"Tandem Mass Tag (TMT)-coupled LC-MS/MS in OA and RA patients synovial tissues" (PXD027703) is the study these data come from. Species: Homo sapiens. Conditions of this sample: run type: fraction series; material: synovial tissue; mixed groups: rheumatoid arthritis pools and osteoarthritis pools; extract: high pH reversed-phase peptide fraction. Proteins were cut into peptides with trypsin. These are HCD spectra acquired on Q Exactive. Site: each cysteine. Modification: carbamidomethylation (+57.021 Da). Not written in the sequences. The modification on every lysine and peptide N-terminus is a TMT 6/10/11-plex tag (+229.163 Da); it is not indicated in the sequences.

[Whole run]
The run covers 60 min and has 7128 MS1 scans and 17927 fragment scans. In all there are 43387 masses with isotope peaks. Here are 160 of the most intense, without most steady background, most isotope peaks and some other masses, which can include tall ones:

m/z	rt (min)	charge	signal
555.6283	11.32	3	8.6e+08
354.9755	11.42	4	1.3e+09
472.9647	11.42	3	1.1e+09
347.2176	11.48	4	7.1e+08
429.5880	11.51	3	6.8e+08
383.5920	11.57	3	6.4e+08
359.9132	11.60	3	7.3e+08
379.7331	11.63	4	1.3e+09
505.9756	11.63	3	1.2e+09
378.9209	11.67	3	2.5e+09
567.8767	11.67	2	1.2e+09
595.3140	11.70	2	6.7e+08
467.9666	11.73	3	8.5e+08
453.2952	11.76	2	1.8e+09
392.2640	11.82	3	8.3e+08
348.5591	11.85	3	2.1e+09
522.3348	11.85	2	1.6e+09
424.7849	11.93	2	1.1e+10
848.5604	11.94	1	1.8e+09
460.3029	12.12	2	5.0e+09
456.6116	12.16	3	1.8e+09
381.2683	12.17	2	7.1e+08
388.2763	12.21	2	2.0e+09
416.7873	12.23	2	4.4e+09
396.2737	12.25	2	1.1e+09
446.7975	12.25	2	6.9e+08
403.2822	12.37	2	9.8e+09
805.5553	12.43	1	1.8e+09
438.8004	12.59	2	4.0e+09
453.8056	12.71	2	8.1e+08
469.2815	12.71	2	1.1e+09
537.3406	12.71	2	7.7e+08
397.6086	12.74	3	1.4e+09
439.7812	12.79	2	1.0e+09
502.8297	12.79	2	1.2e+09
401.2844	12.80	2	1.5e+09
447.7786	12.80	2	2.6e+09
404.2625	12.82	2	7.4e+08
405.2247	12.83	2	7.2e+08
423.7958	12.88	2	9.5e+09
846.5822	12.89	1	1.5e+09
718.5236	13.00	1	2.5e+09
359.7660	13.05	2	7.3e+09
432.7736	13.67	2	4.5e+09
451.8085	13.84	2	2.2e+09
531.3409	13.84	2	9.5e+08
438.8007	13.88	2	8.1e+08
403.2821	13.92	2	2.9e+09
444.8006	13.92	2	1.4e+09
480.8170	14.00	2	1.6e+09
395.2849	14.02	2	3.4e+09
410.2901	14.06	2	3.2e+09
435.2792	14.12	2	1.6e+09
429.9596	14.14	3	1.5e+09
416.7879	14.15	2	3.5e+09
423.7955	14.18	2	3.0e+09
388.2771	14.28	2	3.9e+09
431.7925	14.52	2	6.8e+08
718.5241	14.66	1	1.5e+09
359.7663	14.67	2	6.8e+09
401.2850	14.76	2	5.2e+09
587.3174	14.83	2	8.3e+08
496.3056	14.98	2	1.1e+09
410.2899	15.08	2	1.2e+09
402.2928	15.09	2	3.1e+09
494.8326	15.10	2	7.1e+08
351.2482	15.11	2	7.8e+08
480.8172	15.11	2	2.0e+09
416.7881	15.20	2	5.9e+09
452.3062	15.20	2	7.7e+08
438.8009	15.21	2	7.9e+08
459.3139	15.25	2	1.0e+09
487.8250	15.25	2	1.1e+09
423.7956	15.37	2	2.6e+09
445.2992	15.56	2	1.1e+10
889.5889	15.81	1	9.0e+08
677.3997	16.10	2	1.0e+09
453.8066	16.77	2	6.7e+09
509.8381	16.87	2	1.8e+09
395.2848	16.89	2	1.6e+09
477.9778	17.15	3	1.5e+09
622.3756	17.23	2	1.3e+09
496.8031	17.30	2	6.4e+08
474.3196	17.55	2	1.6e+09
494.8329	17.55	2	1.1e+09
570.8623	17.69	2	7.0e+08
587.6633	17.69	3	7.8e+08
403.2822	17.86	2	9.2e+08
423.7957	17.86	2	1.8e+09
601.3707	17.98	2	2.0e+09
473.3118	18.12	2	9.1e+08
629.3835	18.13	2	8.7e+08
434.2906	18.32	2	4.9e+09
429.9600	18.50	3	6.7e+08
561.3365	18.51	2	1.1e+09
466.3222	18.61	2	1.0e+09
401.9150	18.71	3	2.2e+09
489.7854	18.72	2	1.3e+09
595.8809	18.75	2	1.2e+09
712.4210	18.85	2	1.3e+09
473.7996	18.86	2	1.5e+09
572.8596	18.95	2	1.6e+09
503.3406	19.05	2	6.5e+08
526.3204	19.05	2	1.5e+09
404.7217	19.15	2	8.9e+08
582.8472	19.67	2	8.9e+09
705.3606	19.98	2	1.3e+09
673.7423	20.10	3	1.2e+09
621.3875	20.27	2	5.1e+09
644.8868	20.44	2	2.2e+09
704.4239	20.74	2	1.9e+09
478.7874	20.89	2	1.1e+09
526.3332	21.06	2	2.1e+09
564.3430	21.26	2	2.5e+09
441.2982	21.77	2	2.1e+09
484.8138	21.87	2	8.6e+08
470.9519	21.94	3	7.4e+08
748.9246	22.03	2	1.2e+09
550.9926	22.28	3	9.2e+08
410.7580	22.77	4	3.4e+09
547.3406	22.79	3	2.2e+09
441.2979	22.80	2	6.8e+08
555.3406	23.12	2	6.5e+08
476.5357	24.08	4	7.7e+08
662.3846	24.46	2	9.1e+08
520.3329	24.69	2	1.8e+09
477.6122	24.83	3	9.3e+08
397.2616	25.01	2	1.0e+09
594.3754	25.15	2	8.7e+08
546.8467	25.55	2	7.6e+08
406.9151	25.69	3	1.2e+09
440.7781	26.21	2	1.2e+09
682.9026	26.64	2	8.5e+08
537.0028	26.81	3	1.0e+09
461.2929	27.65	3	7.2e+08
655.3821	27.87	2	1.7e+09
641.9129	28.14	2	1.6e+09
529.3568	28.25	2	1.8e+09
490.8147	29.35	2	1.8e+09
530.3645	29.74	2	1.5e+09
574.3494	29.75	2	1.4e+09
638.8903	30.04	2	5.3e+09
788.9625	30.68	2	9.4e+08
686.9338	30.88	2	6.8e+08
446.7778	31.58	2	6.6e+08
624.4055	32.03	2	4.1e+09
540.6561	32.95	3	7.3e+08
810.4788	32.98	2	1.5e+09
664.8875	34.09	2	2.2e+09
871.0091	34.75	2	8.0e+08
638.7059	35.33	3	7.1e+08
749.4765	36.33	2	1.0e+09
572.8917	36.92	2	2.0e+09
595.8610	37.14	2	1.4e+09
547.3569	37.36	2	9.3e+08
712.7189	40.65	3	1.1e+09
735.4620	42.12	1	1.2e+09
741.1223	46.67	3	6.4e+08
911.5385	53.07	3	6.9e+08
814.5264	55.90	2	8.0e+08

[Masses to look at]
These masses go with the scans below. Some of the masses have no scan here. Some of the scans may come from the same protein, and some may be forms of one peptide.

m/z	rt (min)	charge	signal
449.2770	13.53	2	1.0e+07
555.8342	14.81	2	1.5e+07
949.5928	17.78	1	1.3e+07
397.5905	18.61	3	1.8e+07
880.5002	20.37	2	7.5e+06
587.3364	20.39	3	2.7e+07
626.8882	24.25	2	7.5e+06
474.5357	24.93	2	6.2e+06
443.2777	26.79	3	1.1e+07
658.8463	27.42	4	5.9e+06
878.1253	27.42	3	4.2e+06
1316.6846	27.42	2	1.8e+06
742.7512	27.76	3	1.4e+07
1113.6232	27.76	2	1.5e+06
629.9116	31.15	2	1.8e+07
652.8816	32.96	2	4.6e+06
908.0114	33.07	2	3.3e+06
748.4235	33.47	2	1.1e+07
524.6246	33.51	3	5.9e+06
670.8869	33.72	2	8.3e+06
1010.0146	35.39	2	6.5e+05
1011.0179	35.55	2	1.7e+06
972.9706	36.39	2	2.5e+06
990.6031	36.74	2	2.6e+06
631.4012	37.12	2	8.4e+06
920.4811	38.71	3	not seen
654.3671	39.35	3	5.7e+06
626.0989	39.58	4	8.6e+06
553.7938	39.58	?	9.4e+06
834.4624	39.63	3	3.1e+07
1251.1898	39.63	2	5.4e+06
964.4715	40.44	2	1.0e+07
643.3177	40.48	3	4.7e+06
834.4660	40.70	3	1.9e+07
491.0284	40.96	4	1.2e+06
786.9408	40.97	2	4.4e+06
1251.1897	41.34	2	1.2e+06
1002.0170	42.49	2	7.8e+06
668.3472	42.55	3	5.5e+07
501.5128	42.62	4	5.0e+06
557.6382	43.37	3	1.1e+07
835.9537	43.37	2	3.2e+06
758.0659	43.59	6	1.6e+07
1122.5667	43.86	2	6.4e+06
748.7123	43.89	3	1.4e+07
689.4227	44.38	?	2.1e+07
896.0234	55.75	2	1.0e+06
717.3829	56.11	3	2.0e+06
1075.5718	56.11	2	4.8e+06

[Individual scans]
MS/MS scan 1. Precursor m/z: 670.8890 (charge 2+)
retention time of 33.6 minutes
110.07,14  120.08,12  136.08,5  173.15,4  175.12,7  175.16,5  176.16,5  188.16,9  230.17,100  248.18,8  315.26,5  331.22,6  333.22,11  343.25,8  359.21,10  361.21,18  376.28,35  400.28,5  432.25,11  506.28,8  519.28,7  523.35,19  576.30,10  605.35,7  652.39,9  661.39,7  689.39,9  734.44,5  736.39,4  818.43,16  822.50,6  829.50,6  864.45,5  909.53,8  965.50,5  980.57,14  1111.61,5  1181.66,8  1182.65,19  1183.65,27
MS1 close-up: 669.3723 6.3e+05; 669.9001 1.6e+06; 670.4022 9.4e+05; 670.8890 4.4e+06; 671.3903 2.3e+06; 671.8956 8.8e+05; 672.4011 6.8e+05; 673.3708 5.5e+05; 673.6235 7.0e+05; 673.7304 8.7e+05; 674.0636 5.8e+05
Fragment assignments: y1 376.28 | y2 523.35 | y3 652.39 | y5 822.50 | y6 909.53 | y7 980.57 | b1 361.21 | b2 432.25 | b3 519.28 | b4 576.30 | b5 689.39 | b6 818.43 | b7 965.50 | a1 333.22 | a5 661.39 | imm F 120.08 | whole tag 230.17
Sequence: MASGLEFK
Match probability: 99%
From: Thromboxane-A synthase (TBXAS1, P24557)

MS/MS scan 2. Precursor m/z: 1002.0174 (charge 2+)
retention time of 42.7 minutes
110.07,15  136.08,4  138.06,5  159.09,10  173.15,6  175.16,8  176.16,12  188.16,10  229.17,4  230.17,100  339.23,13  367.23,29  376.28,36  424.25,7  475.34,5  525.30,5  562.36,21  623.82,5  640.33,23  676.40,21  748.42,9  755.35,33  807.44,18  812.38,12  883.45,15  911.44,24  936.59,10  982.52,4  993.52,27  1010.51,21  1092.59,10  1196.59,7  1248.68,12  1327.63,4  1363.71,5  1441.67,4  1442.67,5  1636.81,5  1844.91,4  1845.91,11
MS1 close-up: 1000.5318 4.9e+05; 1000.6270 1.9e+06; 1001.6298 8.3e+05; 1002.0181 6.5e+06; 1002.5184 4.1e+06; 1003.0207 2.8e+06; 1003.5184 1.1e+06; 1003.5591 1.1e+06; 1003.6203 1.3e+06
Fragment assignments: y1 376.28 | y2 562.36 | y3 676.40 | y4 807.44 | y5 993.52 | y6 1092.59 | y8 1248.68 | y9 1363.71 | y12 1636.81 | b1 367.23 | b2 424.25 | b3 525.30 | b4 640.33 | b5 755.35 | b6 812.38 | b7 911.44 | b8 1010.51 | b9 1196.59 | b10 1327.63 | b11 1441.67 | a1 339.23 | a7 883.45 | a8 982.52 | imm H 110.07 | imm W 159.09 | whole tag 230.17 | b11 iso1 1442.67
Sequence: HGTDDGVVWMNWK
Match probability: 99%
From: Fibrinogen beta chain (FGB, P02675)

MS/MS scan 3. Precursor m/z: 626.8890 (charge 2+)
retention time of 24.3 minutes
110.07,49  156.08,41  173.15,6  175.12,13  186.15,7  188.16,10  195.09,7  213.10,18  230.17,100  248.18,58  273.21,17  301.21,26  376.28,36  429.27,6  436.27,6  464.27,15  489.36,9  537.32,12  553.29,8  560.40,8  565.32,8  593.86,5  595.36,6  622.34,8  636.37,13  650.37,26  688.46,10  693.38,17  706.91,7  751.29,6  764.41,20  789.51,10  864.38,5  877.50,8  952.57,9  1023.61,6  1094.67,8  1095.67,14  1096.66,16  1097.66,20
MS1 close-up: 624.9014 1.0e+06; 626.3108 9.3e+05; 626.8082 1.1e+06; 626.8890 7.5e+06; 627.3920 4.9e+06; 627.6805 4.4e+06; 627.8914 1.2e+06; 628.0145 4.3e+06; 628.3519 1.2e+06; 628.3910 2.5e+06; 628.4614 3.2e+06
Fragment assignments: y1 376.28 | y2 489.36 | y3 560.40 | y5 688.46 | y6 789.51 | y7 952.57 | b1 301.21 | b2 464.27 | b3 565.32 | b4 622.34 | b5 693.38 | b6 764.41 | b7 877.50 | a1 273.21 | a2 436.27 | a3 537.32 | whole tag 230.17
Sequence: AYTGAAIK
Match probability: 99%
From: Collagen alpha-6(VI) chain (COL6A6, A6NMZ7)

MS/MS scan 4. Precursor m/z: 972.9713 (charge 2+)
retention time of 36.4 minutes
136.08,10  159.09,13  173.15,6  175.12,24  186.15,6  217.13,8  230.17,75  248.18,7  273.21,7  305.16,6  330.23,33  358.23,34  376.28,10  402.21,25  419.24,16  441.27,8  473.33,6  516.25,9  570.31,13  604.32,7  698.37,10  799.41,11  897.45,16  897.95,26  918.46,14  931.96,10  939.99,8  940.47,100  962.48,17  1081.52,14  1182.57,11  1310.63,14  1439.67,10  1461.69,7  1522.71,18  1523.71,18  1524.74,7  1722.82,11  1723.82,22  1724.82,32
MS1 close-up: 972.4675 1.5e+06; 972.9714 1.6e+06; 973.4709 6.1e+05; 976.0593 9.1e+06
Fragment assignments: y1 175.12 | y3 419.24 | y5 604.32 | y7 918.46 | y8 1081.52 | y9 1182.57 | y10 1310.63 | y11 1439.67 | b1 358.23 | y2-NH3 305.16 | y3-NH3 402.21 | y12-CH4SO 1522.71 | b2-CH4SO 441.27 | b3-CH4SO 570.31 | b4-CH4SO 698.37 | b6-CH4SO 962.48 | b10-CH4SO 1461.69 | a1 330.23 | precursor-CH4SO^2 940.47 | imm Y 136.08 | imm W 159.09 | whole tag 230.17 | y12-CH4SO iso1 1523.71
Sequence: QM[+15.9949]EQTYWQANPFR via the M+1 peak
Match probability: 99%
From: Cartilage oligomeric matrix protein (COMP, P49747)

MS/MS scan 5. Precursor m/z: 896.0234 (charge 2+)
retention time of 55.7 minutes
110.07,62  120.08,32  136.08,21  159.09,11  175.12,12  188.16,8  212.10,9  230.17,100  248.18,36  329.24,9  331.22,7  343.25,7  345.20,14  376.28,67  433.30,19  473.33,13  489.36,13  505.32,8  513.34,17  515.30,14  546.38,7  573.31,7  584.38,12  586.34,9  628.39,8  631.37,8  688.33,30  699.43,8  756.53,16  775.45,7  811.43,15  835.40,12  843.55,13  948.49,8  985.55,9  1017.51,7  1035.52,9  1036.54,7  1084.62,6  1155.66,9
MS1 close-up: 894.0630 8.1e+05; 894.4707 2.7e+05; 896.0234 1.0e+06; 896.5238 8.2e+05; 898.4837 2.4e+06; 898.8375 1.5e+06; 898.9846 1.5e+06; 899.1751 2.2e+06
Fragment assignments: y1 376.28 | y2 433.30 | y3 546.38 | y5 756.53 | y6 843.55 | b1 345.20 | b3 573.31 | b4 688.33 | b5 835.40 | b6 948.49 | b7 1035.52 | b7-H2O 1017.51 | imm F 120.08 | whole tag 230.17
Sequence: DVEDFLSPLLGK
Match probability: 99%
From: Large ribosomal subunit protein mL49 (MRPL49, Q13405)

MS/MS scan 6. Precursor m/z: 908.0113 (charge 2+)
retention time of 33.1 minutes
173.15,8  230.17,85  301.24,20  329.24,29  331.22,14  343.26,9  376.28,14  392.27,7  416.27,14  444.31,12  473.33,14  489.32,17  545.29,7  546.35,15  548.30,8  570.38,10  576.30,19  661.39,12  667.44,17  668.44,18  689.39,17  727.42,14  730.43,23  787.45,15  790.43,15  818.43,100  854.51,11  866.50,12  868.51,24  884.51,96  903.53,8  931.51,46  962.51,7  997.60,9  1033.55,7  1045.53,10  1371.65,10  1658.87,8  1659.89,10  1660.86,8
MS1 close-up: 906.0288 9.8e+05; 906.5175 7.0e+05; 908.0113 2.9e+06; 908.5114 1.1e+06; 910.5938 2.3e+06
Fragment assignments: y1 376.28 | y2 489.32 | y3 546.35 | y5 730.43 | y6 787.45 | y7 884.51 | y8 997.60 | b1 329.24 | b2 416.27 | b3 576.30 | b4 689.39 | b5 818.43 | b6 931.51 | y7-H2O 866.50 | a1 301.24 | a3 548.30 | a4 661.39 | a5 790.43 | whole tag 230.17
Sequence: VSCLEIPGPSGP[+15.9949]K
Match probability: 70%
Alternatives: other, probability 30%
From: Collagen alpha-2(VI) chain (COL6A2, P12110), if the peptide is right

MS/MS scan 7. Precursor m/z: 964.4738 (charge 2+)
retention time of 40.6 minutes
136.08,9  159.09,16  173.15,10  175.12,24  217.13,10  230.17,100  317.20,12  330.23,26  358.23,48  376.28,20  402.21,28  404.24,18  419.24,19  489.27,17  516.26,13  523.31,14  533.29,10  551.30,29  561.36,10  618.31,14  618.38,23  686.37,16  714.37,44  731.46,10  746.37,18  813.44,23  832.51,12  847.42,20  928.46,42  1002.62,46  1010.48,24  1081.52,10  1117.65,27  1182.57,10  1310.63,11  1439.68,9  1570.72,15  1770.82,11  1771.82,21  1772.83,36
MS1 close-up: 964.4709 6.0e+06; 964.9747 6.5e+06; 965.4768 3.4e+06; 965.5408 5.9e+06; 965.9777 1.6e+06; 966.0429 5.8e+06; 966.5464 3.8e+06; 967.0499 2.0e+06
Fragment assignments: y1 175.12 | y3 419.24 | y4 533.29 | y8 1081.52 | y9 1182.57 | y10 1310.63 | y11 1439.68 | y12 1570.72 | b1 358.23 | b2 489.27 | b4 746.37 | b5 847.42 | b6 1010.48 | y3-NH3 402.21 | y4-NH3 516.26 | a1 330.23 | imm Y 136.08 | imm W 159.09 | whole tag 230.17
Sequence: QMEQTYWQANPFR
Match probability: 99%
From: Cartilage oligomeric matrix protein (COMP, P49747)

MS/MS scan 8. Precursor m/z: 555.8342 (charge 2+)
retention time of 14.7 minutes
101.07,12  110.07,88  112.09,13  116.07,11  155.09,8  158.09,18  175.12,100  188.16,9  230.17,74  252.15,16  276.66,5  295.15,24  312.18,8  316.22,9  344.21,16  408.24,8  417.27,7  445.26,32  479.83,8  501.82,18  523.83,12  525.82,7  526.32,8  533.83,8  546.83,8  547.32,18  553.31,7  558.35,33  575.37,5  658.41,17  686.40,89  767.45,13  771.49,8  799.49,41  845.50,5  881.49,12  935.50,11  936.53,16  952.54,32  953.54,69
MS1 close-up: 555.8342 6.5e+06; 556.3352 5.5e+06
Fragment assignments: y1 175.12 | y2 312.18 | y6 767.45 | b1 344.21 | b2 445.26 | b3 558.35 | b4 686.40 | b5 799.49 | y1-NH3 158.09 | y2-NH3 295.15 | y3-NH3 408.24 | a1 316.22 | a2 417.27 | a4 658.41 | a5 771.49 | precursor-H2O^2 546.83 | precursor-NH3^2 547.32 | imm Q 101.07 | imm H 110.07 | imm R-NH3 112.09 | whole tag 230.17
Sequence: NTLQLHR
Match probability: 99%
From: Large ribosomal subunit protein eL15 (RPL15, P61313)

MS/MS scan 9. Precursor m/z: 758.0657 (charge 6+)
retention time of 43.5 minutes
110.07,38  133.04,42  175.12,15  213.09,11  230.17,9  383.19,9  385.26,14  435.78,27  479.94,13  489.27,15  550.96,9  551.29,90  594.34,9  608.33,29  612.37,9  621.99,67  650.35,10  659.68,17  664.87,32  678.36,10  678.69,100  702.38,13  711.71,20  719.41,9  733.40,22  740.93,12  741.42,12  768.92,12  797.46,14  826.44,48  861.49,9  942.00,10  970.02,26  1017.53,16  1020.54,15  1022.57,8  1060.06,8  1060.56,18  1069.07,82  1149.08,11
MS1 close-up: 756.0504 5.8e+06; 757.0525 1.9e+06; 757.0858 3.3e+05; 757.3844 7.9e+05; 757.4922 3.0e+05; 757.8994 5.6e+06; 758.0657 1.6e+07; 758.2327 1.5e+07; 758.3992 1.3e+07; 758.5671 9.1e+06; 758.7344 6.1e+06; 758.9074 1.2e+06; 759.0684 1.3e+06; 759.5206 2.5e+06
Fragment assignments: y1 175.12 | y3 385.26 | y10^2 612.37 | y13^2 797.46 | y14^2 861.49 | y16^2 970.02 | y17^2 1020.54 | y18^2 1069.07 | y19^2 1149.08 | b4^2 435.78 | b8^2 608.33 | b9^2 664.87 | b10^2 733.40 | b10^3 489.27 | b11^2 768.92 | b12^2 826.44 | b12^3 551.29 | b14^3 621.99 | b15^3 659.68 | b16^2 1017.53 | b16^3 678.69 | b17^3 711.71 | y8-NH3 1022.57 | y18-H2O^2 1060.06 | y18-NH3^2 1060.56 | internal-PD 213.09 | internal-PDLG 383.19 | imm H 110.07 | imm C(cam) 133.04 | whole tag 230.17
Sequence: KAPDAGGCLHADPDLGVLCPTGCQLQEALLQQERPIR via the M+1 peak
Match probability: 99%
From: Fibrinogen beta chain (FGB, P02675)

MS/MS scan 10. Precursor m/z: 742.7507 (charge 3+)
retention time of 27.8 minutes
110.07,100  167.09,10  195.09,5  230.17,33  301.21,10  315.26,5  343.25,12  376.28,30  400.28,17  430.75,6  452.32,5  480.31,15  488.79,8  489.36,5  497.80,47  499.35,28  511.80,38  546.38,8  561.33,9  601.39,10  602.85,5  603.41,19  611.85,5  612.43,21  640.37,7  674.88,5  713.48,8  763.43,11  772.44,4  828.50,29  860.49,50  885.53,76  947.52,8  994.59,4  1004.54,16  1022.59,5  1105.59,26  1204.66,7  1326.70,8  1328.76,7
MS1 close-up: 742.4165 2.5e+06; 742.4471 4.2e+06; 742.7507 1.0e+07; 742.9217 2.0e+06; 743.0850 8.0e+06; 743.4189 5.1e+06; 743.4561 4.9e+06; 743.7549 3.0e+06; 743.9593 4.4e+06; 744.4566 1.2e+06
Fragment assignments: y1 376.28 | y2 489.36 | y3 546.38 | y4 603.41 | y5 763.43 | y6 860.49 | y6^2 430.75 | y7 947.52 | y8 1004.54 | y9 1105.59 | y10 1204.66 | b1 301.21 | b2 400.28 | b3 499.35 | b4 612.43 | b5 713.48 | b6 828.50 | b7 885.53 | b8 1022.59 | b8^2 511.80 | b9^2 561.33 | b10^2 611.85 | b11^2 640.37 | b10-H2O^2 602.85 | b12-H2O^2 674.88 | a8 994.59 | internal-GH-CO 167.09 | internal-GH 195.09 | imm H 110.07 | whole tag 230.17
Sequence: AVVITDGHVTGSPCGGIK
Match probability: 99%
From: Collagen alpha-2(VI) chain (COL6A2, P12110)

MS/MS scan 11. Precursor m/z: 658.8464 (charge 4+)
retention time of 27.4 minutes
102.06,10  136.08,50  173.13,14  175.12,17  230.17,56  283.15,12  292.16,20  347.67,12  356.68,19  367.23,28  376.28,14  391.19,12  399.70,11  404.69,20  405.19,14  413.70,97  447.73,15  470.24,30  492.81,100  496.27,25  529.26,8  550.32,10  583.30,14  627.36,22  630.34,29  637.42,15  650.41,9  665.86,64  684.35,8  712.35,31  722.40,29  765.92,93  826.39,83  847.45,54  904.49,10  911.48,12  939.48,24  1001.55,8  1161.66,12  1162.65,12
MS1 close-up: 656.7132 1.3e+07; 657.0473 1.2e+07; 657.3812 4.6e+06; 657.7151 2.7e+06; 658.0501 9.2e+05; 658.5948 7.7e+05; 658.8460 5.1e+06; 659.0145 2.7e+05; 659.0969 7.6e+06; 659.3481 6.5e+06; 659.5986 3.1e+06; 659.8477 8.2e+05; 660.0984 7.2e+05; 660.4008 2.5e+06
Fragment assignments: y1 175.12 | y5 627.36 | y6^2 492.81 | y7^2 550.32 | y8^2 630.34 | y9^2 665.86 | y10^2 722.40 | y11^2 765.92 | y12^2 847.45 | b1 367.23 | b2 496.27 | b3 583.30 | b3^2 292.16 | b4 712.35 | b4^2 356.68 | b5 826.39 | b5^2 413.70 | b6 939.48 | b6^2 470.24 | b3-H2O^2 283.15 | b4-H2O^2 347.67 | b5-H2O^2 404.69 | b5-NH3^2 405.19 | a4 684.35 | a6 911.48 | imm E 102.06 | imm Y 136.08 | whole tag 230.17
Sequence: HESENLYSIACDKPQQVR
Match probability: 99%
From: Collagen alpha-2(VI) chain (COL6A2, P12110)

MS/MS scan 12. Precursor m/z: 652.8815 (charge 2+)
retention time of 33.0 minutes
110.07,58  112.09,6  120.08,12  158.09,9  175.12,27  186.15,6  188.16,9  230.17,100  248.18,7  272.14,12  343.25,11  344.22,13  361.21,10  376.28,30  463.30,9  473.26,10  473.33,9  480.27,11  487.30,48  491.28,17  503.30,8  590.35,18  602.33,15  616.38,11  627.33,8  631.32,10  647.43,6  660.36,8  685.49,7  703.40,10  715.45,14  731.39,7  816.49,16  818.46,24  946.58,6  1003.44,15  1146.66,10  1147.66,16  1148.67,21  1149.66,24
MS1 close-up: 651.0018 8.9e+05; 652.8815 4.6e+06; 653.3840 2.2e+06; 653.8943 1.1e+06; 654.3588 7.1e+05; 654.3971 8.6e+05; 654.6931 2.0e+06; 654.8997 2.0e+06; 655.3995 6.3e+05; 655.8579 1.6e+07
Fragment assignments: y1 175.12 | y4 487.30 | y5 602.33 | b1 344.22 | b2 491.28 | b3 590.35 | b5 818.46 | y1-NH3 158.09 | y2-NH3 272.14 | imm R-NH3 112.09 | imm F 120.08 | whole tag 230.17
Sequence: NFVIN[+0.9840]VVNR
Match probability: 99%
From: Collagen alpha-2(VI) chain (COL6A2, P12110)

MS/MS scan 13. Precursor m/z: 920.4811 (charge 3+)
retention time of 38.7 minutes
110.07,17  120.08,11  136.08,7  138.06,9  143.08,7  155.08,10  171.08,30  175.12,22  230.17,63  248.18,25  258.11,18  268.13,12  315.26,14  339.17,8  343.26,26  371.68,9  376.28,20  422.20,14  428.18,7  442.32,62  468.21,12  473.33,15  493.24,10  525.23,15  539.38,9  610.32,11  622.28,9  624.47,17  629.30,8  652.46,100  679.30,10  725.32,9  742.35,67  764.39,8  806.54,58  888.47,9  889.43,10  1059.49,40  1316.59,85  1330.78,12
Fragment assignments: y1 175.12 | y6 629.30 | y7 742.35 | y7^2 371.68 | y10 1059.49 | y13 1316.59 | b1 343.26 | b2 442.32 | b3 539.38 | b4 652.46 | b6 806.54 | y7-NH3 725.32 | a1 315.26 | a4 624.47 | internal-P[+15.9949]G-CO 143.08 | internal-PG 155.08 | internal-P[+15.9949]G 171.08 | internal-GAE 258.11 | internal-GPP[+15.9949] 268.13 | internal-PP[+15.9949]GA 339.17 | internal-PGPP[+15.9949]G 422.20 | internal-P[+15.9949]GAEG 428.18 | internal-PP[+15.9949]GAE 468.21 | internal-PGPP[+15.9949]GA 493.24 | internal-PP[+15.9949]GAEG 525.23 | imm F 120.08 | whole tag 230.17
Sequence: IVPLPGPP[+15.9949]GAEGLP[+15.9949]GSP[+15.9949]GFP[+15.9949]GPQGDR
Match probability: 35%
Alternatives: other, probability 65%
From: Collagen alpha-1(IV) chain (COL4A1, P02462), if the peptide is right

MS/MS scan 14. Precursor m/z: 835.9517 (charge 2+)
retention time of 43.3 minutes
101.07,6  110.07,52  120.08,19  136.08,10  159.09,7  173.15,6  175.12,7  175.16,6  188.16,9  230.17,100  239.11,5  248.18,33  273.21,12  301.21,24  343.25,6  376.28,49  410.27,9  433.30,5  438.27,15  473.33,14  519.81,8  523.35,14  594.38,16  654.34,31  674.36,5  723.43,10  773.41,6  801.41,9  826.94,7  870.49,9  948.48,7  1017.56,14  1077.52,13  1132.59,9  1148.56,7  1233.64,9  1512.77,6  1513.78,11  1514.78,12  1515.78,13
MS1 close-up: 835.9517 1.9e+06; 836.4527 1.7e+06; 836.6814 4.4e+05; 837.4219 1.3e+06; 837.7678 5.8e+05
Fragment assignments: y1 376.28 | y2 523.35 | y3 594.38 | y4 723.43 | y5 870.49 | y6 1017.56 | y7 1132.59 | y8 1233.64 | b1 301.21 | b2 438.27 | b4 654.34 | b5 801.41 | b6 948.48 | b7 1077.52 | b8 1148.56 | a1 273.21 | a2 410.27 | a5 773.41 | precursor-H2O^2 826.94 | internal-HT 239.11 | imm H 110.07 | imm F 120.08 | whole tag 230.17
Sequence: AHTDFFEAFK
Match probability: 99%
From: COP9 signalosome complex subunit 2 (COPS2, P61201)

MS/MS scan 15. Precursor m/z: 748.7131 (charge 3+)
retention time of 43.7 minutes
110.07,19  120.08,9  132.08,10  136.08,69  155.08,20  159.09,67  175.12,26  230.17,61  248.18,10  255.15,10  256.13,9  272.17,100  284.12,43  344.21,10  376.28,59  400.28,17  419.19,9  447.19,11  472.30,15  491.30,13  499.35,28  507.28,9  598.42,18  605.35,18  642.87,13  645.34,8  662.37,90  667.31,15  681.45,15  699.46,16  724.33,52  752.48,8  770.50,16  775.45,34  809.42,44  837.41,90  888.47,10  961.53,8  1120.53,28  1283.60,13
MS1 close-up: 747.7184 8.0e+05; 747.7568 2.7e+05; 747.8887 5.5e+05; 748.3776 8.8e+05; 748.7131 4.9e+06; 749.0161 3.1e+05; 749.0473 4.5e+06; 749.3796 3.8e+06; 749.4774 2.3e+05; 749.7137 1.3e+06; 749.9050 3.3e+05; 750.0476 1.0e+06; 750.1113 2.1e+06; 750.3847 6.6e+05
Fragment assignments: y1 376.28 | y2 491.30 | y3 605.35 | y4 662.37 | y5 775.45 | y6 961.53 | b1 344.21 | b2 507.28 | b3 667.31 | b4 724.33 | b5 837.41 | b8 1120.53 | b9 1283.60 | y4-NH3 645.34 | a5 809.42 | internal-PG 155.08 | internal-PGE 284.12 | internal-PGEY 447.19 | imm Y 136.08 | imm W 159.09 | whole tag 230.17
Sequence: NYCGLPGEYWLGNDK
Match probability: 99%
From: Fibrinogen beta chain (FGB, P02675)

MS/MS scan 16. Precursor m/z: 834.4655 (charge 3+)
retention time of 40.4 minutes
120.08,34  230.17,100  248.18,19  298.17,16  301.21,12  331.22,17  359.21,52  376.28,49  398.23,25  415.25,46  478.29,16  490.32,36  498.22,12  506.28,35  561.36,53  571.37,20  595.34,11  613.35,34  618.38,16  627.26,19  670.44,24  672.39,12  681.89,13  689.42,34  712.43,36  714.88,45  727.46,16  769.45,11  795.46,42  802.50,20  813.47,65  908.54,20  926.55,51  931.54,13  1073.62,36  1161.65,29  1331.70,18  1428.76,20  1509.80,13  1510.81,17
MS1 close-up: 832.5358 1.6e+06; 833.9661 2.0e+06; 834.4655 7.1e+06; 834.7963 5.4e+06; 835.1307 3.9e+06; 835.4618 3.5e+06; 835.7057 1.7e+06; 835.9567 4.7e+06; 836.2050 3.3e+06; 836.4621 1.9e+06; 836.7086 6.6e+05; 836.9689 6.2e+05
Fragment assignments: y1 376.28 | y2 490.32 | y3 561.36 | y4 689.42 | y5 802.50 | y6 931.54 | y10 1331.70 | y11 1428.76 | y11^2 714.88 | b1 301.21 | b2 415.25 | b4 613.35 | b6 813.47 | b7 926.55 | b8 1073.62 | y4-NH3 672.39 | b4-H2O 595.34 | b6-H2O 795.46 | b7-H2O 908.54 | internal-PTV 298.17 | internal-PPSSE 498.22 | internal-PPSSEE 627.26 | imm F 120.08 | whole tag 230.17
Sequence: ANPTVTLFPPSSEELQANK
Match probability: 99%
From: Immunoglobulin lambda-1 light chain (P0DOX8) (or a close relative)

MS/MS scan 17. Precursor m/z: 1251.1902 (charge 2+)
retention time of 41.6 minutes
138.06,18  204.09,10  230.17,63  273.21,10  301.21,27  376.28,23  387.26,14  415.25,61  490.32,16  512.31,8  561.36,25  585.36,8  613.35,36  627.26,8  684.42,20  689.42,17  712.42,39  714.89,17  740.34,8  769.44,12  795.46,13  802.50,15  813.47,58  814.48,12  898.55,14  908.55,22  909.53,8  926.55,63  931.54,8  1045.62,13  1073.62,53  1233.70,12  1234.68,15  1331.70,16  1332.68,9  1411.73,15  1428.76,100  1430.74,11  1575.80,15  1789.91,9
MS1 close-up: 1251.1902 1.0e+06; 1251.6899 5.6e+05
The same neutral mass as scan 16, in a different charge state. The peaks in common include scan 16's y2, y3, y4, y5, y6, y10, y11 and y11^2.
Fragment assignments: y1 376.28 | y2 490.32 | y3 561.36 | y4 689.42 | y5 802.50 | y6 931.54 | y10 1331.70 | y11 1428.76 | y11^2 714.89 | b1 301.21 | b2 415.25 | b3 512.31 | b4 613.35 | b5 712.42 | b6 813.47 | b7 926.55 | b8 1073.62 | y11-NH3 1411.73 | b6-H2O 795.46 | b7-H2O 908.55 | b7-NH3 909.53 | a1 273.21 | a2 387.26 | a4 585.36 | a5 684.42 | a7 898.55 | internal-PPSSEE 627.26 | whole tag 230.17
Sequence: ANPTVTLFPPSSEELQANK
Match probability: 99%
From: Immunoglobulin lambda-1 light chain (P0DOX8) (or a close relative)

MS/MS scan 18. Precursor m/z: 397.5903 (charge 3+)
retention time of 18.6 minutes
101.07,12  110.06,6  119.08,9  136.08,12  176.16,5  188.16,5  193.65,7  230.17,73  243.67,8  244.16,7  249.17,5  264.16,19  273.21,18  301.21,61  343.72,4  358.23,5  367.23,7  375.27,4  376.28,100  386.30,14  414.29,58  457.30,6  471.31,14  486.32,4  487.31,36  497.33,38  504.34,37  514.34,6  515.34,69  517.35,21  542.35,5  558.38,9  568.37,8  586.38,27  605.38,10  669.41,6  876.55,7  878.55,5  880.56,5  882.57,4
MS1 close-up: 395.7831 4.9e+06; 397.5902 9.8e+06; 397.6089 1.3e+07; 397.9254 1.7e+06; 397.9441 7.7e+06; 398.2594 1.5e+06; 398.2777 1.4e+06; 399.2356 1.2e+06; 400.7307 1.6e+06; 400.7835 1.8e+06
Fragment assignments: y1 376.28 | y3 504.34 | y4 605.38 | b2 414.29 | b3 515.34 | b4 586.38 | y3-H2O 486.32 | y3-NH3 487.31 | y3-NH3^2 244.16 | b3-H2O 497.33 | b4-H2O 568.37 | b5-H2O 669.41 | a2 386.30 | a4 558.38 | whole tag 230.17
Sequence: LATATGAK
Match probability: 95%
From: WD repeat-containing protein 11 (WDR11, Q9BZH6)

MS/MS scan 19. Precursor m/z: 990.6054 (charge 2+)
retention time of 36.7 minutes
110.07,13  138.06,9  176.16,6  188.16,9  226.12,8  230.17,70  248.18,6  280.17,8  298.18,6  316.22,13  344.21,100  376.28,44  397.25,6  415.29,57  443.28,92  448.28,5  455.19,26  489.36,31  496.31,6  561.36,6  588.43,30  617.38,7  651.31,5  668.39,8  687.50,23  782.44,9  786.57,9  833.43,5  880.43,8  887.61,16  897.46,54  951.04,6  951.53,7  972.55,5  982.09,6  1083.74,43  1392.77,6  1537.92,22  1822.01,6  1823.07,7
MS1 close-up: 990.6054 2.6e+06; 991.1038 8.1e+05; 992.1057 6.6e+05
Fragment assignments: y1 376.28 | y2 489.36 | y3 588.43 | y4 687.50 | y5 786.57 | y6 887.61 | y8 1083.74 | y12 1537.92 | b1 344.21 | b2 443.28 | b4 668.39 | b5 782.44 | b6 897.46 | b11 1392.77 | b6-NH3 880.43 | a1 316.22 | a2 415.29 | precursor-NH3^2 982.09 | internal-PQ 226.12 | internal-PVT-H2O 280.17 | internal-PVT 298.18 | internal-PVTV 397.25 | internal-PQND 455.19 | internal-PVTVV 496.31 | internal-PQNDPV 651.31 | whole tag 230.17
Sequence: NVPQNDPVTVVVLK
Match probability: 99%
From: Myeloid cell nuclear differentiation antigen (MNDA, P41218)

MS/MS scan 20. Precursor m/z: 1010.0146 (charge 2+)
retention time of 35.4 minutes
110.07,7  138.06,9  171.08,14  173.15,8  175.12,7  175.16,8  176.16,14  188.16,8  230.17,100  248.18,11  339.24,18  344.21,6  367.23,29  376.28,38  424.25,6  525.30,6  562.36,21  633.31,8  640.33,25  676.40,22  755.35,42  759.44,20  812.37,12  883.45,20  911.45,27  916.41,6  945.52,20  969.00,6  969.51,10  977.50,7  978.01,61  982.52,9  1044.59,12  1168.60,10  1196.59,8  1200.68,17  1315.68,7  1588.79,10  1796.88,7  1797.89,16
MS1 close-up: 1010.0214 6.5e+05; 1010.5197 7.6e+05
Compared with scan 2, the neutral mass is about 15.99 Da heavier. Recurring here: that scan's b4, b5, b6, b7, b9, y1, y2 and y3.
Fragment assignments: y1 376.28 | y2 562.36 | y3 676.40 | b1 367.23 | b2 424.25 | b3 525.30 | b4 640.33 | b5 755.35 | b6 812.37 | b7 911.45 | b9 1196.59 | y4-CH4SO 759.44 | y5-CH4SO 945.52 | y6-CH4SO 1044.59 | y8-CH4SO 1200.68 | a1 339.24 | a7 883.45 | a9 1168.60 | precursor-CH4SO^2 978.01 | imm H 110.07 | whole tag 230.17
Sequence: HGTDDGVVWM[+15.9949]NWK
Match probability: 99%
From: Fibrinogen beta chain (FGB, P02675)

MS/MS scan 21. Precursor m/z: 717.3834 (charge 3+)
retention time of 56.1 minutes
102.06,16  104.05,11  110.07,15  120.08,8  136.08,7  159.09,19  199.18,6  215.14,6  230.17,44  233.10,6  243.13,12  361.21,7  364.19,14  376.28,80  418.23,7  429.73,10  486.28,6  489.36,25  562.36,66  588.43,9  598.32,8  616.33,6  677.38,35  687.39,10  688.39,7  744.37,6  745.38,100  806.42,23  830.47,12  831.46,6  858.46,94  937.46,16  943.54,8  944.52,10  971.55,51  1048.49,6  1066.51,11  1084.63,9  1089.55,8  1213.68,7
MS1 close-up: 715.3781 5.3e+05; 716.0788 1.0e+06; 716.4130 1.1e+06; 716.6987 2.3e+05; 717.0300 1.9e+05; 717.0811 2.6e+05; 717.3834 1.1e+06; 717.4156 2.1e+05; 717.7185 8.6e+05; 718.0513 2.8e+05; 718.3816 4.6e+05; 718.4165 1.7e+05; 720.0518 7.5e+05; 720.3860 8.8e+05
Fragment assignments: y1 376.28 | y2 562.36 | y3 677.38 | y4 806.42 | y5 937.46 | y6 1066.51 | b1 361.21 | b2 418.23 | b4 616.33 | b5 745.38 | b6 858.46 | b7 971.55 | b8 1084.63 | b9 1213.68 | b4-H2O 598.32 | a6 830.47 | internal-EL-CO 215.14 | internal-EL 243.13 | imm E 102.06 | imm M 104.05 | imm W 159.09 | whole tag 230.17
Sequence: MGPTELLIEMEDWK
Match probability: 99%
From: Fibrinogen beta chain (FGB, P02675)

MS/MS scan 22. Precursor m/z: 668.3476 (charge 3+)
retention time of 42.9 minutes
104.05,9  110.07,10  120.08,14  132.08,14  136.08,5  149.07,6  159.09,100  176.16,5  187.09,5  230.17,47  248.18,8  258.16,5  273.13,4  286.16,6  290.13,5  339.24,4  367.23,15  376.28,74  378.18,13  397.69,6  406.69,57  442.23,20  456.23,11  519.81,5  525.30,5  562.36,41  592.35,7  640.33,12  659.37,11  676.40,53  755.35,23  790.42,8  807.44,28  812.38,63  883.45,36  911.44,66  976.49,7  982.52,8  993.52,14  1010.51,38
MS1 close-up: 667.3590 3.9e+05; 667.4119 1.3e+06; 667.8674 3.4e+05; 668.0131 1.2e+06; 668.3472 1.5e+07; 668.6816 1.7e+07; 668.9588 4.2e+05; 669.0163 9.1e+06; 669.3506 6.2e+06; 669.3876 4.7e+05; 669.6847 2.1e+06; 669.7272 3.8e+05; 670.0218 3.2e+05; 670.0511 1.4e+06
The same neutral mass as scan 2, at another charge and at about the same time. Shared peaks include scan 2's b6, b7, b8, y1, y2, y3, y4 and y5.
Fragment assignments: y1 376.28 | y2 562.36 | y3 676.40 | y4 807.44 | y5 993.52 | b1 367.23 | b3 525.30 | b4 640.33 | b5 755.35 | b5^2 378.18 | b6 812.38 | b6^2 406.69 | b7 911.44 | b7^2 456.23 | b8 1010.51 | y3-NH3 659.37 | y4-NH3 790.42 | y5-NH3 976.49 | b6-H2O^2 397.69 | a1 339.24 | a7 883.45 | a8 982.52 | internal-VW-CO 258.16 | internal-VW 286.16 | imm M 104.05 | imm H 110.07 | imm W 159.09 | whole tag 230.17
Sequence: HGTDDGVVWMNWK
Match probability: 99%
From: Fibrinogen beta chain (FGB, P02675)

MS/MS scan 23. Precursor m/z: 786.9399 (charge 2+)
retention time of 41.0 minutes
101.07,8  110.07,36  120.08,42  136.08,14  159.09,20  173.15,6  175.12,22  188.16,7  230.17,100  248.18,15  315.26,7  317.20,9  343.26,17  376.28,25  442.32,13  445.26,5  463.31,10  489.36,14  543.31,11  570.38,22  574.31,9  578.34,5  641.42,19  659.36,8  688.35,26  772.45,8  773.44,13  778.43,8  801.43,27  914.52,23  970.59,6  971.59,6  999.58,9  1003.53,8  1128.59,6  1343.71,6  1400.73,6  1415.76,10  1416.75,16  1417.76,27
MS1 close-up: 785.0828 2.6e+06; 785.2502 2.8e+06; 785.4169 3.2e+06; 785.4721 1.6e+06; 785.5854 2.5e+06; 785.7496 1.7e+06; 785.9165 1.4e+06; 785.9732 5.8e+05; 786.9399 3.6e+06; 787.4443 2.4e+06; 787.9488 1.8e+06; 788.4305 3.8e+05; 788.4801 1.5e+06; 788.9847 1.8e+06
Fragment assignments: y1 175.12 | y5 659.36 | y6 772.45 | y8 999.58 | b1 317.20 | b2 445.26 | b3 574.31 | b4 688.35 | b5 801.43 | b6 914.52 | a5 773.44 | precursor-NH3^2 778.43 | imm Q 101.07 | imm W 159.09 | whole tag 230.17
Sequence: SQENIIWANLR
Match probability: 99%
From: Cartilage oligomeric matrix protein (COMP, P49747)

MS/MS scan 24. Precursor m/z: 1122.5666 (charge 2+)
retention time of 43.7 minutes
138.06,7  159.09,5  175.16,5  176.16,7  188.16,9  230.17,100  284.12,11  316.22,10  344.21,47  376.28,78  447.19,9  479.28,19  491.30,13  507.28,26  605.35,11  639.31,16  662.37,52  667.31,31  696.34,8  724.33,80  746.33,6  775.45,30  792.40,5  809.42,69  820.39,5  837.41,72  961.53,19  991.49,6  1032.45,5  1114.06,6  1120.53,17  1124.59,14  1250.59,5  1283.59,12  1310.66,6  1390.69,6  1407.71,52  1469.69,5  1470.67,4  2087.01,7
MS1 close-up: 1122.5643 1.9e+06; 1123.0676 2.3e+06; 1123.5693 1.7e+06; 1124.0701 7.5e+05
Same neutral mass as scan 15, at another charge and at about the same time. The peaks in common include that scan's b5, b8, b9, y1, y2, y4, y5 and y6.
Fragment assignments: y1 376.28 | y2 491.30 | y4 662.37 | y5 775.45 | y6 961.53 | y7 1124.59 | y9 1310.66 | y10 1407.71 | b1 344.21 | b2 507.28 | b3 667.31 | b4 724.33 | b5 837.41 | b7 991.49 | b8 1120.53 | b9 1283.59 | y10-NH3 1390.69 | b5-NH3 820.39 | a1 316.22 | a2 479.28 | a3 639.31 | a4 696.34 | a5 809.42 | precursor-NH3^2 1114.06 | internal-PGE 284.12 | internal-PGEY 447.19 | imm W 159.09 | whole tag 230.17
Sequence: NYCGLPGEYWLGNDK
Match probability: 99%
From: Fibrinogen beta chain (FGB, P02675)

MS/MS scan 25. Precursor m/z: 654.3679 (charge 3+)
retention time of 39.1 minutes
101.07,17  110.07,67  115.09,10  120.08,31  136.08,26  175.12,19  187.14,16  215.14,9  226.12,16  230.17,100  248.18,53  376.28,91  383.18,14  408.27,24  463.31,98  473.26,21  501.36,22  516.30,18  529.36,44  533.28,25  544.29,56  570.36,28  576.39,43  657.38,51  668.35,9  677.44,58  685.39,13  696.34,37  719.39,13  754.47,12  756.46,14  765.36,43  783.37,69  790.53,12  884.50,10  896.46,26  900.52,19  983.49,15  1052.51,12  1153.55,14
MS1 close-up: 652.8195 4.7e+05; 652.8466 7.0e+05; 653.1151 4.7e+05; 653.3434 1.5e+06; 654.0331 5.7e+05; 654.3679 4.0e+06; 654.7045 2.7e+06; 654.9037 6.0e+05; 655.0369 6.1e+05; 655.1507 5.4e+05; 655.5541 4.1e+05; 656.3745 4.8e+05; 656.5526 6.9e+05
Fragment assignments: y1 376.28 | y2 463.31 | y3 576.39 | y4 677.44 | y5 790.53 | b3 533.28 | b4 696.34 | b5 783.37 | b6 896.46 | b7 983.49 | b5-H2O 765.36 | b8-H2O 1052.51 | a4 668.35 | internal-TL-CO 187.14 | internal-TL 215.14 | imm Y 136.08 | whole tag 230.17
Sequence: DSTYSLSSTLTLSK
Match probability: 99%
From: Immunoglobulin kappa light chain (P0DOX7) (or a close relative)

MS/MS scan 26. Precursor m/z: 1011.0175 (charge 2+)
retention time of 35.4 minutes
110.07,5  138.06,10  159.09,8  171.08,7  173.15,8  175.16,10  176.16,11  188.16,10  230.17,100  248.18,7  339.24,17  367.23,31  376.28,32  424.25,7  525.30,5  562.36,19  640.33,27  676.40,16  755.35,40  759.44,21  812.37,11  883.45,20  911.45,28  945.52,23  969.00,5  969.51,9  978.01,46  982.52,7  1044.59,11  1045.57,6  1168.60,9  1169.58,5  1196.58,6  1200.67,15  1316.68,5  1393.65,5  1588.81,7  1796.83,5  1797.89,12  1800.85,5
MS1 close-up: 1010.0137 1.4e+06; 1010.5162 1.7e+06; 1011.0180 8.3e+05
Fragment assignments: y1 376.28 | y2 562.36 | y3 676.40 | b1 367.23 | b2 424.25 | b3 525.30 | b4 640.33 | b5 755.35 | b6 812.37 | b7 911.45 | y4-CH4SO 759.44 | y5-CH4SO 945.52 | y6-CH4SO 1044.59 | y8-CH4SO 1200.67 | y12-CH4SO 1588.81 | a1 339.24 | a7 883.45 | precursor-CH4SO^2 978.01 | imm H 110.07 | imm W 159.09 | whole tag 230.17
Sequence: HGTDDGVVWM[+15.9949]NWK via the M+2 peak
Match probability: 98%
From: Fibrinogen beta chain (FGB, P02675)

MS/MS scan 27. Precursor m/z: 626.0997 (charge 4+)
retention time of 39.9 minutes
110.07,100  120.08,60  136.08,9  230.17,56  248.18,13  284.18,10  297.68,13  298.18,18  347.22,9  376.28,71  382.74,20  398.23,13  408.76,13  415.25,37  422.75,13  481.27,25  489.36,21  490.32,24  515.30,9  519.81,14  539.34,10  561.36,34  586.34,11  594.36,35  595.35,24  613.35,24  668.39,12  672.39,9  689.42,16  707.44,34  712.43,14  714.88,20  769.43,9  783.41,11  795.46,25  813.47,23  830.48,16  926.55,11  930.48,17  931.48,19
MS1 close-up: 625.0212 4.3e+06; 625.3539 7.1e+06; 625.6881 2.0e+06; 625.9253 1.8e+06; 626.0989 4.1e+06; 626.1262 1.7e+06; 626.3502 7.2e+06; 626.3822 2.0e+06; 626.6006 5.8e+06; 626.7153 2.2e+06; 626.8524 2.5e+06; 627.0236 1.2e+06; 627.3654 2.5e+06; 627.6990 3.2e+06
The same neutral mass as scan 17, in a different charge state, but 2 min earlier. Recurring here: scan 17's b4, b6, b7, y1, y2, y3, y4 and y11^2.
Fragment assignments: y1 376.28 | y2 490.32 | y3 561.36 | y4 689.42 | y11^2 714.88 | b2 415.25 | b4 613.35 | b6 813.47 | b7 926.55 | y4-NH3 672.39 | b6-H2O 795.46 | internal-PTV 298.18 | imm F 120.08 | whole tag 230.17
Sequence: ANPTVTLFPPSSEELQANK
Match probability: 99%
From: Immunoglobulin lambda-1 light chain (P0DOX8) (or a close relative)

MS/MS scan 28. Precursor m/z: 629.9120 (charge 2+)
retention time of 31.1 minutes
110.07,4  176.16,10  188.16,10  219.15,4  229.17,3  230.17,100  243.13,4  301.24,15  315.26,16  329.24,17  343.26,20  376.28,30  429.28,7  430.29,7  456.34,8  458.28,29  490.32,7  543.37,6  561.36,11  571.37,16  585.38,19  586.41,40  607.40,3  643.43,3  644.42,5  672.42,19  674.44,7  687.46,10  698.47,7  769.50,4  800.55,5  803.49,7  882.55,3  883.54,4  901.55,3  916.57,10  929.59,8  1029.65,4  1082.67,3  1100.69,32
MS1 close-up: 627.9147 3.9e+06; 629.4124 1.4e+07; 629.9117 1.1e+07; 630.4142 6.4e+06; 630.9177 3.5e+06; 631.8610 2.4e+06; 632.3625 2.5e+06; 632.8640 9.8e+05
Fragment assignments: y1 376.28 | y2 490.32 | y3 561.36 | y4 674.44 | y5 803.49 | y6 916.57 | b1 343.26 | b2 456.34 | b3 585.38 | b4 698.47 | b5 769.50 | b6 883.54 | a1 315.26 | whole tag 230.17
Sequence: IIEIANK
Match probability: 99%
From: Myeloid cell nuclear differentiation antigen (MNDA, P41218)

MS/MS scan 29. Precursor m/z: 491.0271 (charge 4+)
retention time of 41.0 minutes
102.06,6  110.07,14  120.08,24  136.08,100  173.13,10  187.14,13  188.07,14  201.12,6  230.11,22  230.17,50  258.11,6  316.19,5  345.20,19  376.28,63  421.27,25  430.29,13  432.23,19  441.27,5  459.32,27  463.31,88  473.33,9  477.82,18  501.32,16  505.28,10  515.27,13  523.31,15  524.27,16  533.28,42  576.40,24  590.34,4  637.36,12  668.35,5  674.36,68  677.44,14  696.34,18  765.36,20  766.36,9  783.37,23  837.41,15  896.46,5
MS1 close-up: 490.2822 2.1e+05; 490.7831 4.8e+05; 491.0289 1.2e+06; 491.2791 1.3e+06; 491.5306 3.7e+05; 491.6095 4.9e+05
The same neutral mass as scan 25, at another charge, but 2 min later. Recurring here: scan 25's b3, b4, b5, b6, y1, y2, y3 and y4.
Fragment assignments: y1 376.28 | y2 463.31 | y3 576.40 | y4 677.44 | b1 345.20 | b2 432.23 | b3 533.28 | b4 696.34 | b5 783.37 | b6 896.46 | b3-H2O 515.27 | b5-H2O 765.36 | a3 505.28 | a4 668.35 | internal-SL-CO 173.13 | internal-SL 201.12 | internal-TLT 316.19 | imm Y 136.08 | whole tag 230.17
Sequence: DSTYSLSSTLTLSK
Match probability: 99%
From: Immunoglobulin kappa light chain (P0DOX7) (or a close relative)

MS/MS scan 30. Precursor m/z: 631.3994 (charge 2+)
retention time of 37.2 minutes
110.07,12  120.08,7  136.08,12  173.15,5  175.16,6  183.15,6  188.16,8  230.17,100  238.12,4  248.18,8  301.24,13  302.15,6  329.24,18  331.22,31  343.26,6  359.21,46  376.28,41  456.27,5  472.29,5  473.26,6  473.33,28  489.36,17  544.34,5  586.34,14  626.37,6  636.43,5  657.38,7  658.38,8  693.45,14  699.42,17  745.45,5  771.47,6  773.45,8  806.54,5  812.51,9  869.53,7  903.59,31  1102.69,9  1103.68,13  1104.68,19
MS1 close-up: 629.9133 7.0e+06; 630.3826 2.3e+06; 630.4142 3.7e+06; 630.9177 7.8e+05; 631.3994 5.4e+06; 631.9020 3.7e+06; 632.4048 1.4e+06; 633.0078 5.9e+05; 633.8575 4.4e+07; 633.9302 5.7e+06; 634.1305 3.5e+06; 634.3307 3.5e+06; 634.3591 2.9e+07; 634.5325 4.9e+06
Fragment assignments: y1 376.28 | y2 489.36 | y3 636.43 | y4 693.45 | y5 806.54 | y6 903.59 | b1 359.21 | b2 456.27 | b4 626.37 | b5 773.45 | a1 331.22 | imm F 120.08 | whole tag 230.17
Sequence: EPLGFIK
Match probability: 99%
From: Synaptophysin-like protein 1 (SYPL1, Q16563) (or a close relative)

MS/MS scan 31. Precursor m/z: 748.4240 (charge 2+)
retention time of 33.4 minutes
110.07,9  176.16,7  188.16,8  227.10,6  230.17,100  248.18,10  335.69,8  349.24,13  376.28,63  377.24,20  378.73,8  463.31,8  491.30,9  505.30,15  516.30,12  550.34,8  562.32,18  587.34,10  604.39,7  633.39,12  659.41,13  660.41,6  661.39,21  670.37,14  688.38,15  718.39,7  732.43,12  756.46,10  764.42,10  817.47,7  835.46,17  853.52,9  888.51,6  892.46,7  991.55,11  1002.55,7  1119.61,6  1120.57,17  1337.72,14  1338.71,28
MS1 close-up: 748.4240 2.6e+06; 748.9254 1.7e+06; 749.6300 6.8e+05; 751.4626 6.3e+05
Fragment assignments: y1 376.28 | y2 491.30 | y3 604.39 | y4 764.42 | y5 835.46 | y7 991.55 | y8 1119.61 | b1 377.24 | b2 505.30 | b3 562.32 | b4 661.39 | b5 732.43 | b6 892.46 | b8 1120.57 | a1 349.24 | a4 633.39 | whole tag 230.17
Sequence: FQGVACLDK
Match probability: 99%
From: Myeloid cell nuclear differentiation antigen (MNDA, P41218)

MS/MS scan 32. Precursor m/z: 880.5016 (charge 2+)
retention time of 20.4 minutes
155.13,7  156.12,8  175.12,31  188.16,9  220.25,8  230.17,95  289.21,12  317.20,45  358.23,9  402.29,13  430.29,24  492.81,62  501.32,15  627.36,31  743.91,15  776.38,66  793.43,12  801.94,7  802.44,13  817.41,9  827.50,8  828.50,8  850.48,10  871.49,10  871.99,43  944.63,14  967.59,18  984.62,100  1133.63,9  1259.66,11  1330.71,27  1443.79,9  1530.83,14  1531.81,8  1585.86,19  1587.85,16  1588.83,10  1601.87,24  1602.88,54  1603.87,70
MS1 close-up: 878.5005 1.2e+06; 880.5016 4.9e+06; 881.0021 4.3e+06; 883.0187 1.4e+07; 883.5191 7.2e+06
Relative to scan 11, the neutral mass is about 872.37 Da lighter. Shared peaks include scan 11's y1, y5 and y6^2.
Fragment assignments: y1 175.12 | y5 627.36 | y6 984.62 | y6^2 492.81 | y8 1259.66 | y9 1330.71 | y10 1443.79 | b1 317.20 | b2 430.29 | b3 501.32 | b5 776.38 | b9^2 743.91 | y6-NH3 967.59 | a1 289.21 | a2 402.29 | precursor-H2O^2 871.49 | precursor-NH3^2 871.99 | whole tag 230.17
Sequence: SIACDKPQQVR
Match probability: 99%
From: Collagen alpha-2(VI) chain (COL6A2, P12110)

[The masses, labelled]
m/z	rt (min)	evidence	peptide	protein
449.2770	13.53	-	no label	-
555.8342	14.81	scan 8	NTLQLHR	RPL15
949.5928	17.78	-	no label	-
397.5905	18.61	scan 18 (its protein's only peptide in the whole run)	LATATGAK	WDR11 (rests on one peptide)
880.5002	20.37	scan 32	SIACDKPQQVR	COL6A2
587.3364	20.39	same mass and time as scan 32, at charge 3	SIACDKPQQVR	COL6A2
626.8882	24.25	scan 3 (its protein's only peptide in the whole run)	AYTGAAIK	COL6A6 (rests on one peptide)
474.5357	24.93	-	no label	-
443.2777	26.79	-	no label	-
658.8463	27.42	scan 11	HESENLYSIACDKPQQVR	COL6A2
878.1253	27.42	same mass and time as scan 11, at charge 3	HESENLYSIACDKPQQVR	COL6A2
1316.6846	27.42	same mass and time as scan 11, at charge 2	HESENLYSIACDKPQQVR	COL6A2
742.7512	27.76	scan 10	AVVITDGHVTGSPCGGIK	COL6A2
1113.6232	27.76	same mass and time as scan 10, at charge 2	AVVITDGHVTGSPCGGIK	COL6A2
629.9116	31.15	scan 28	IIEIANK	MNDA
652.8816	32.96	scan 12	NFVIN[+0.9840]VVNR	COL6A2
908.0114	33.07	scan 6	VSCLEIPGPSGP[+15.9949]K (uncertain)	COL6A2, if the peptide is right
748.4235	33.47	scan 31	FQGVACLDK	MNDA
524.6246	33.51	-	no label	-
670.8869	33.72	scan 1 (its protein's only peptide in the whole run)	MASGLEFK	TBXAS1 (rests on one peptide)
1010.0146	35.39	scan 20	HGTDDGVVWM[+15.9949]NWK	FGB
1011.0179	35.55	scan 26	HGTDDGVVWM[+15.9949]NWK via the M+2 peak	FGB
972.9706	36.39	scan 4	QM[+15.9949]EQTYWQANPFR via the M+1 peak	COMP
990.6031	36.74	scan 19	NVPQNDPVTVVVLK	MNDA
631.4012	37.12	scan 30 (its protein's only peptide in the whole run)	EPLGFIK	SYPL1 (or a close relative) (rests on one peptide)
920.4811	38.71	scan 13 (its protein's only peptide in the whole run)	IVPLPGPP[+15.9949]GAEGLP[+15.9949]GSP[+15.9949]GFP[+15.9949]GPQGDR (only a guess)	COL4A1, if the peptide is right (rests on one peptide)
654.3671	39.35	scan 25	DSTYSLSSTLTLSK	Immunoglobulin kappa light chain (P0DOX7) (or a close relative)
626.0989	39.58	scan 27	ANPTVTLFPPSSEELQANK	Immunoglobulin lambda-1 light chain (P0DOX8) (or a close relative)
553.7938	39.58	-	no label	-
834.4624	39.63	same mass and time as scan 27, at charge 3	ANPTVTLFPPSSEELQANK	Immunoglobulin lambda-1 light chain (P0DOX8) (or a close relative)
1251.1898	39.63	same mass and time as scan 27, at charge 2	ANPTVTLFPPSSEELQANK	Immunoglobulin lambda-1 light chain (P0DOX8) (or a close relative)
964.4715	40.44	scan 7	QMEQTYWQANPFR	COMP
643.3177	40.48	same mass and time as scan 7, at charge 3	QMEQTYWQANPFR	COMP
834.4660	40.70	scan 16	ANPTVTLFPPSSEELQANK	Immunoglobulin lambda-1 light chain (P0DOX8) (or a close relative)
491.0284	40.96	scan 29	DSTYSLSSTLTLSK	Immunoglobulin kappa light chain (P0DOX7) (or a close relative)
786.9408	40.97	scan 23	SQENIIWANLR	COMP
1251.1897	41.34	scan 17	ANPTVTLFPPSSEELQANK	Immunoglobulin lambda-1 light chain (P0DOX8) (or a close relative)
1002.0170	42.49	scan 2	HGTDDGVVWMNWK	FGB
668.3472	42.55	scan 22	HGTDDGVVWMNWK	FGB
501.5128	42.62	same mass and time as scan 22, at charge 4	HGTDDGVVWMNWK	FGB
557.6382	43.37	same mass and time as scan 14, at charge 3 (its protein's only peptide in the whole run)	AHTDFFEAFK	COPS2 (rests on one peptide)
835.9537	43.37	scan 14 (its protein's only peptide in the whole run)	AHTDFFEAFK	COPS2 (rests on one peptide)
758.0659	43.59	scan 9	KAPDAGGCLHADPDLGVLCPTGCQLQEALLQQERPIR via the M+1 peak	FGB
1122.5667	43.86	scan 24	NYCGLPGEYWLGNDK	FGB
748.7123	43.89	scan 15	NYCGLPGEYWLGNDK	FGB
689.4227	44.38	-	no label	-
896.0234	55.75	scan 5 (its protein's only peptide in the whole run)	DVEDFLSPLLGK	MRPL49 (rests on one peptide)
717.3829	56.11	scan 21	MGPTELLIEMEDWK	FGB
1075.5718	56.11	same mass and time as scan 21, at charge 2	MGPTELLIEMEDWK	FGB

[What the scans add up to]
- Scans 2, 9, 15, 20, 21, 22, 24 and 26: 4 peptides of Fibrinogen beta chain (FGB, P02675). These scans cover residues 88-124, 314-328, 335-348 and 459-471 of its 491 residues.
- Scans 4, 7 and 23: 2 peptides of Cartilage oligomeric matrix protein (COMP, P49747). These scans cover residues 616-628 and 728-738 of its 757 residues.
- Scans 10, 11, 12 and 32: 4 peptides of Collagen alpha-2(VI) chain (COL6A2, P12110). These scans cover residues 157-174, 636-644 and 767-784 of its 1019 residues. Scan 6 may belong here too.
- Scans 19, 28 and 31: 3 peptides of Myeloid cell nuclear differentiation antigen (MNDA, P41218). These scans cover residues 56-64, 205-218 and 299-305 of its 407 residues.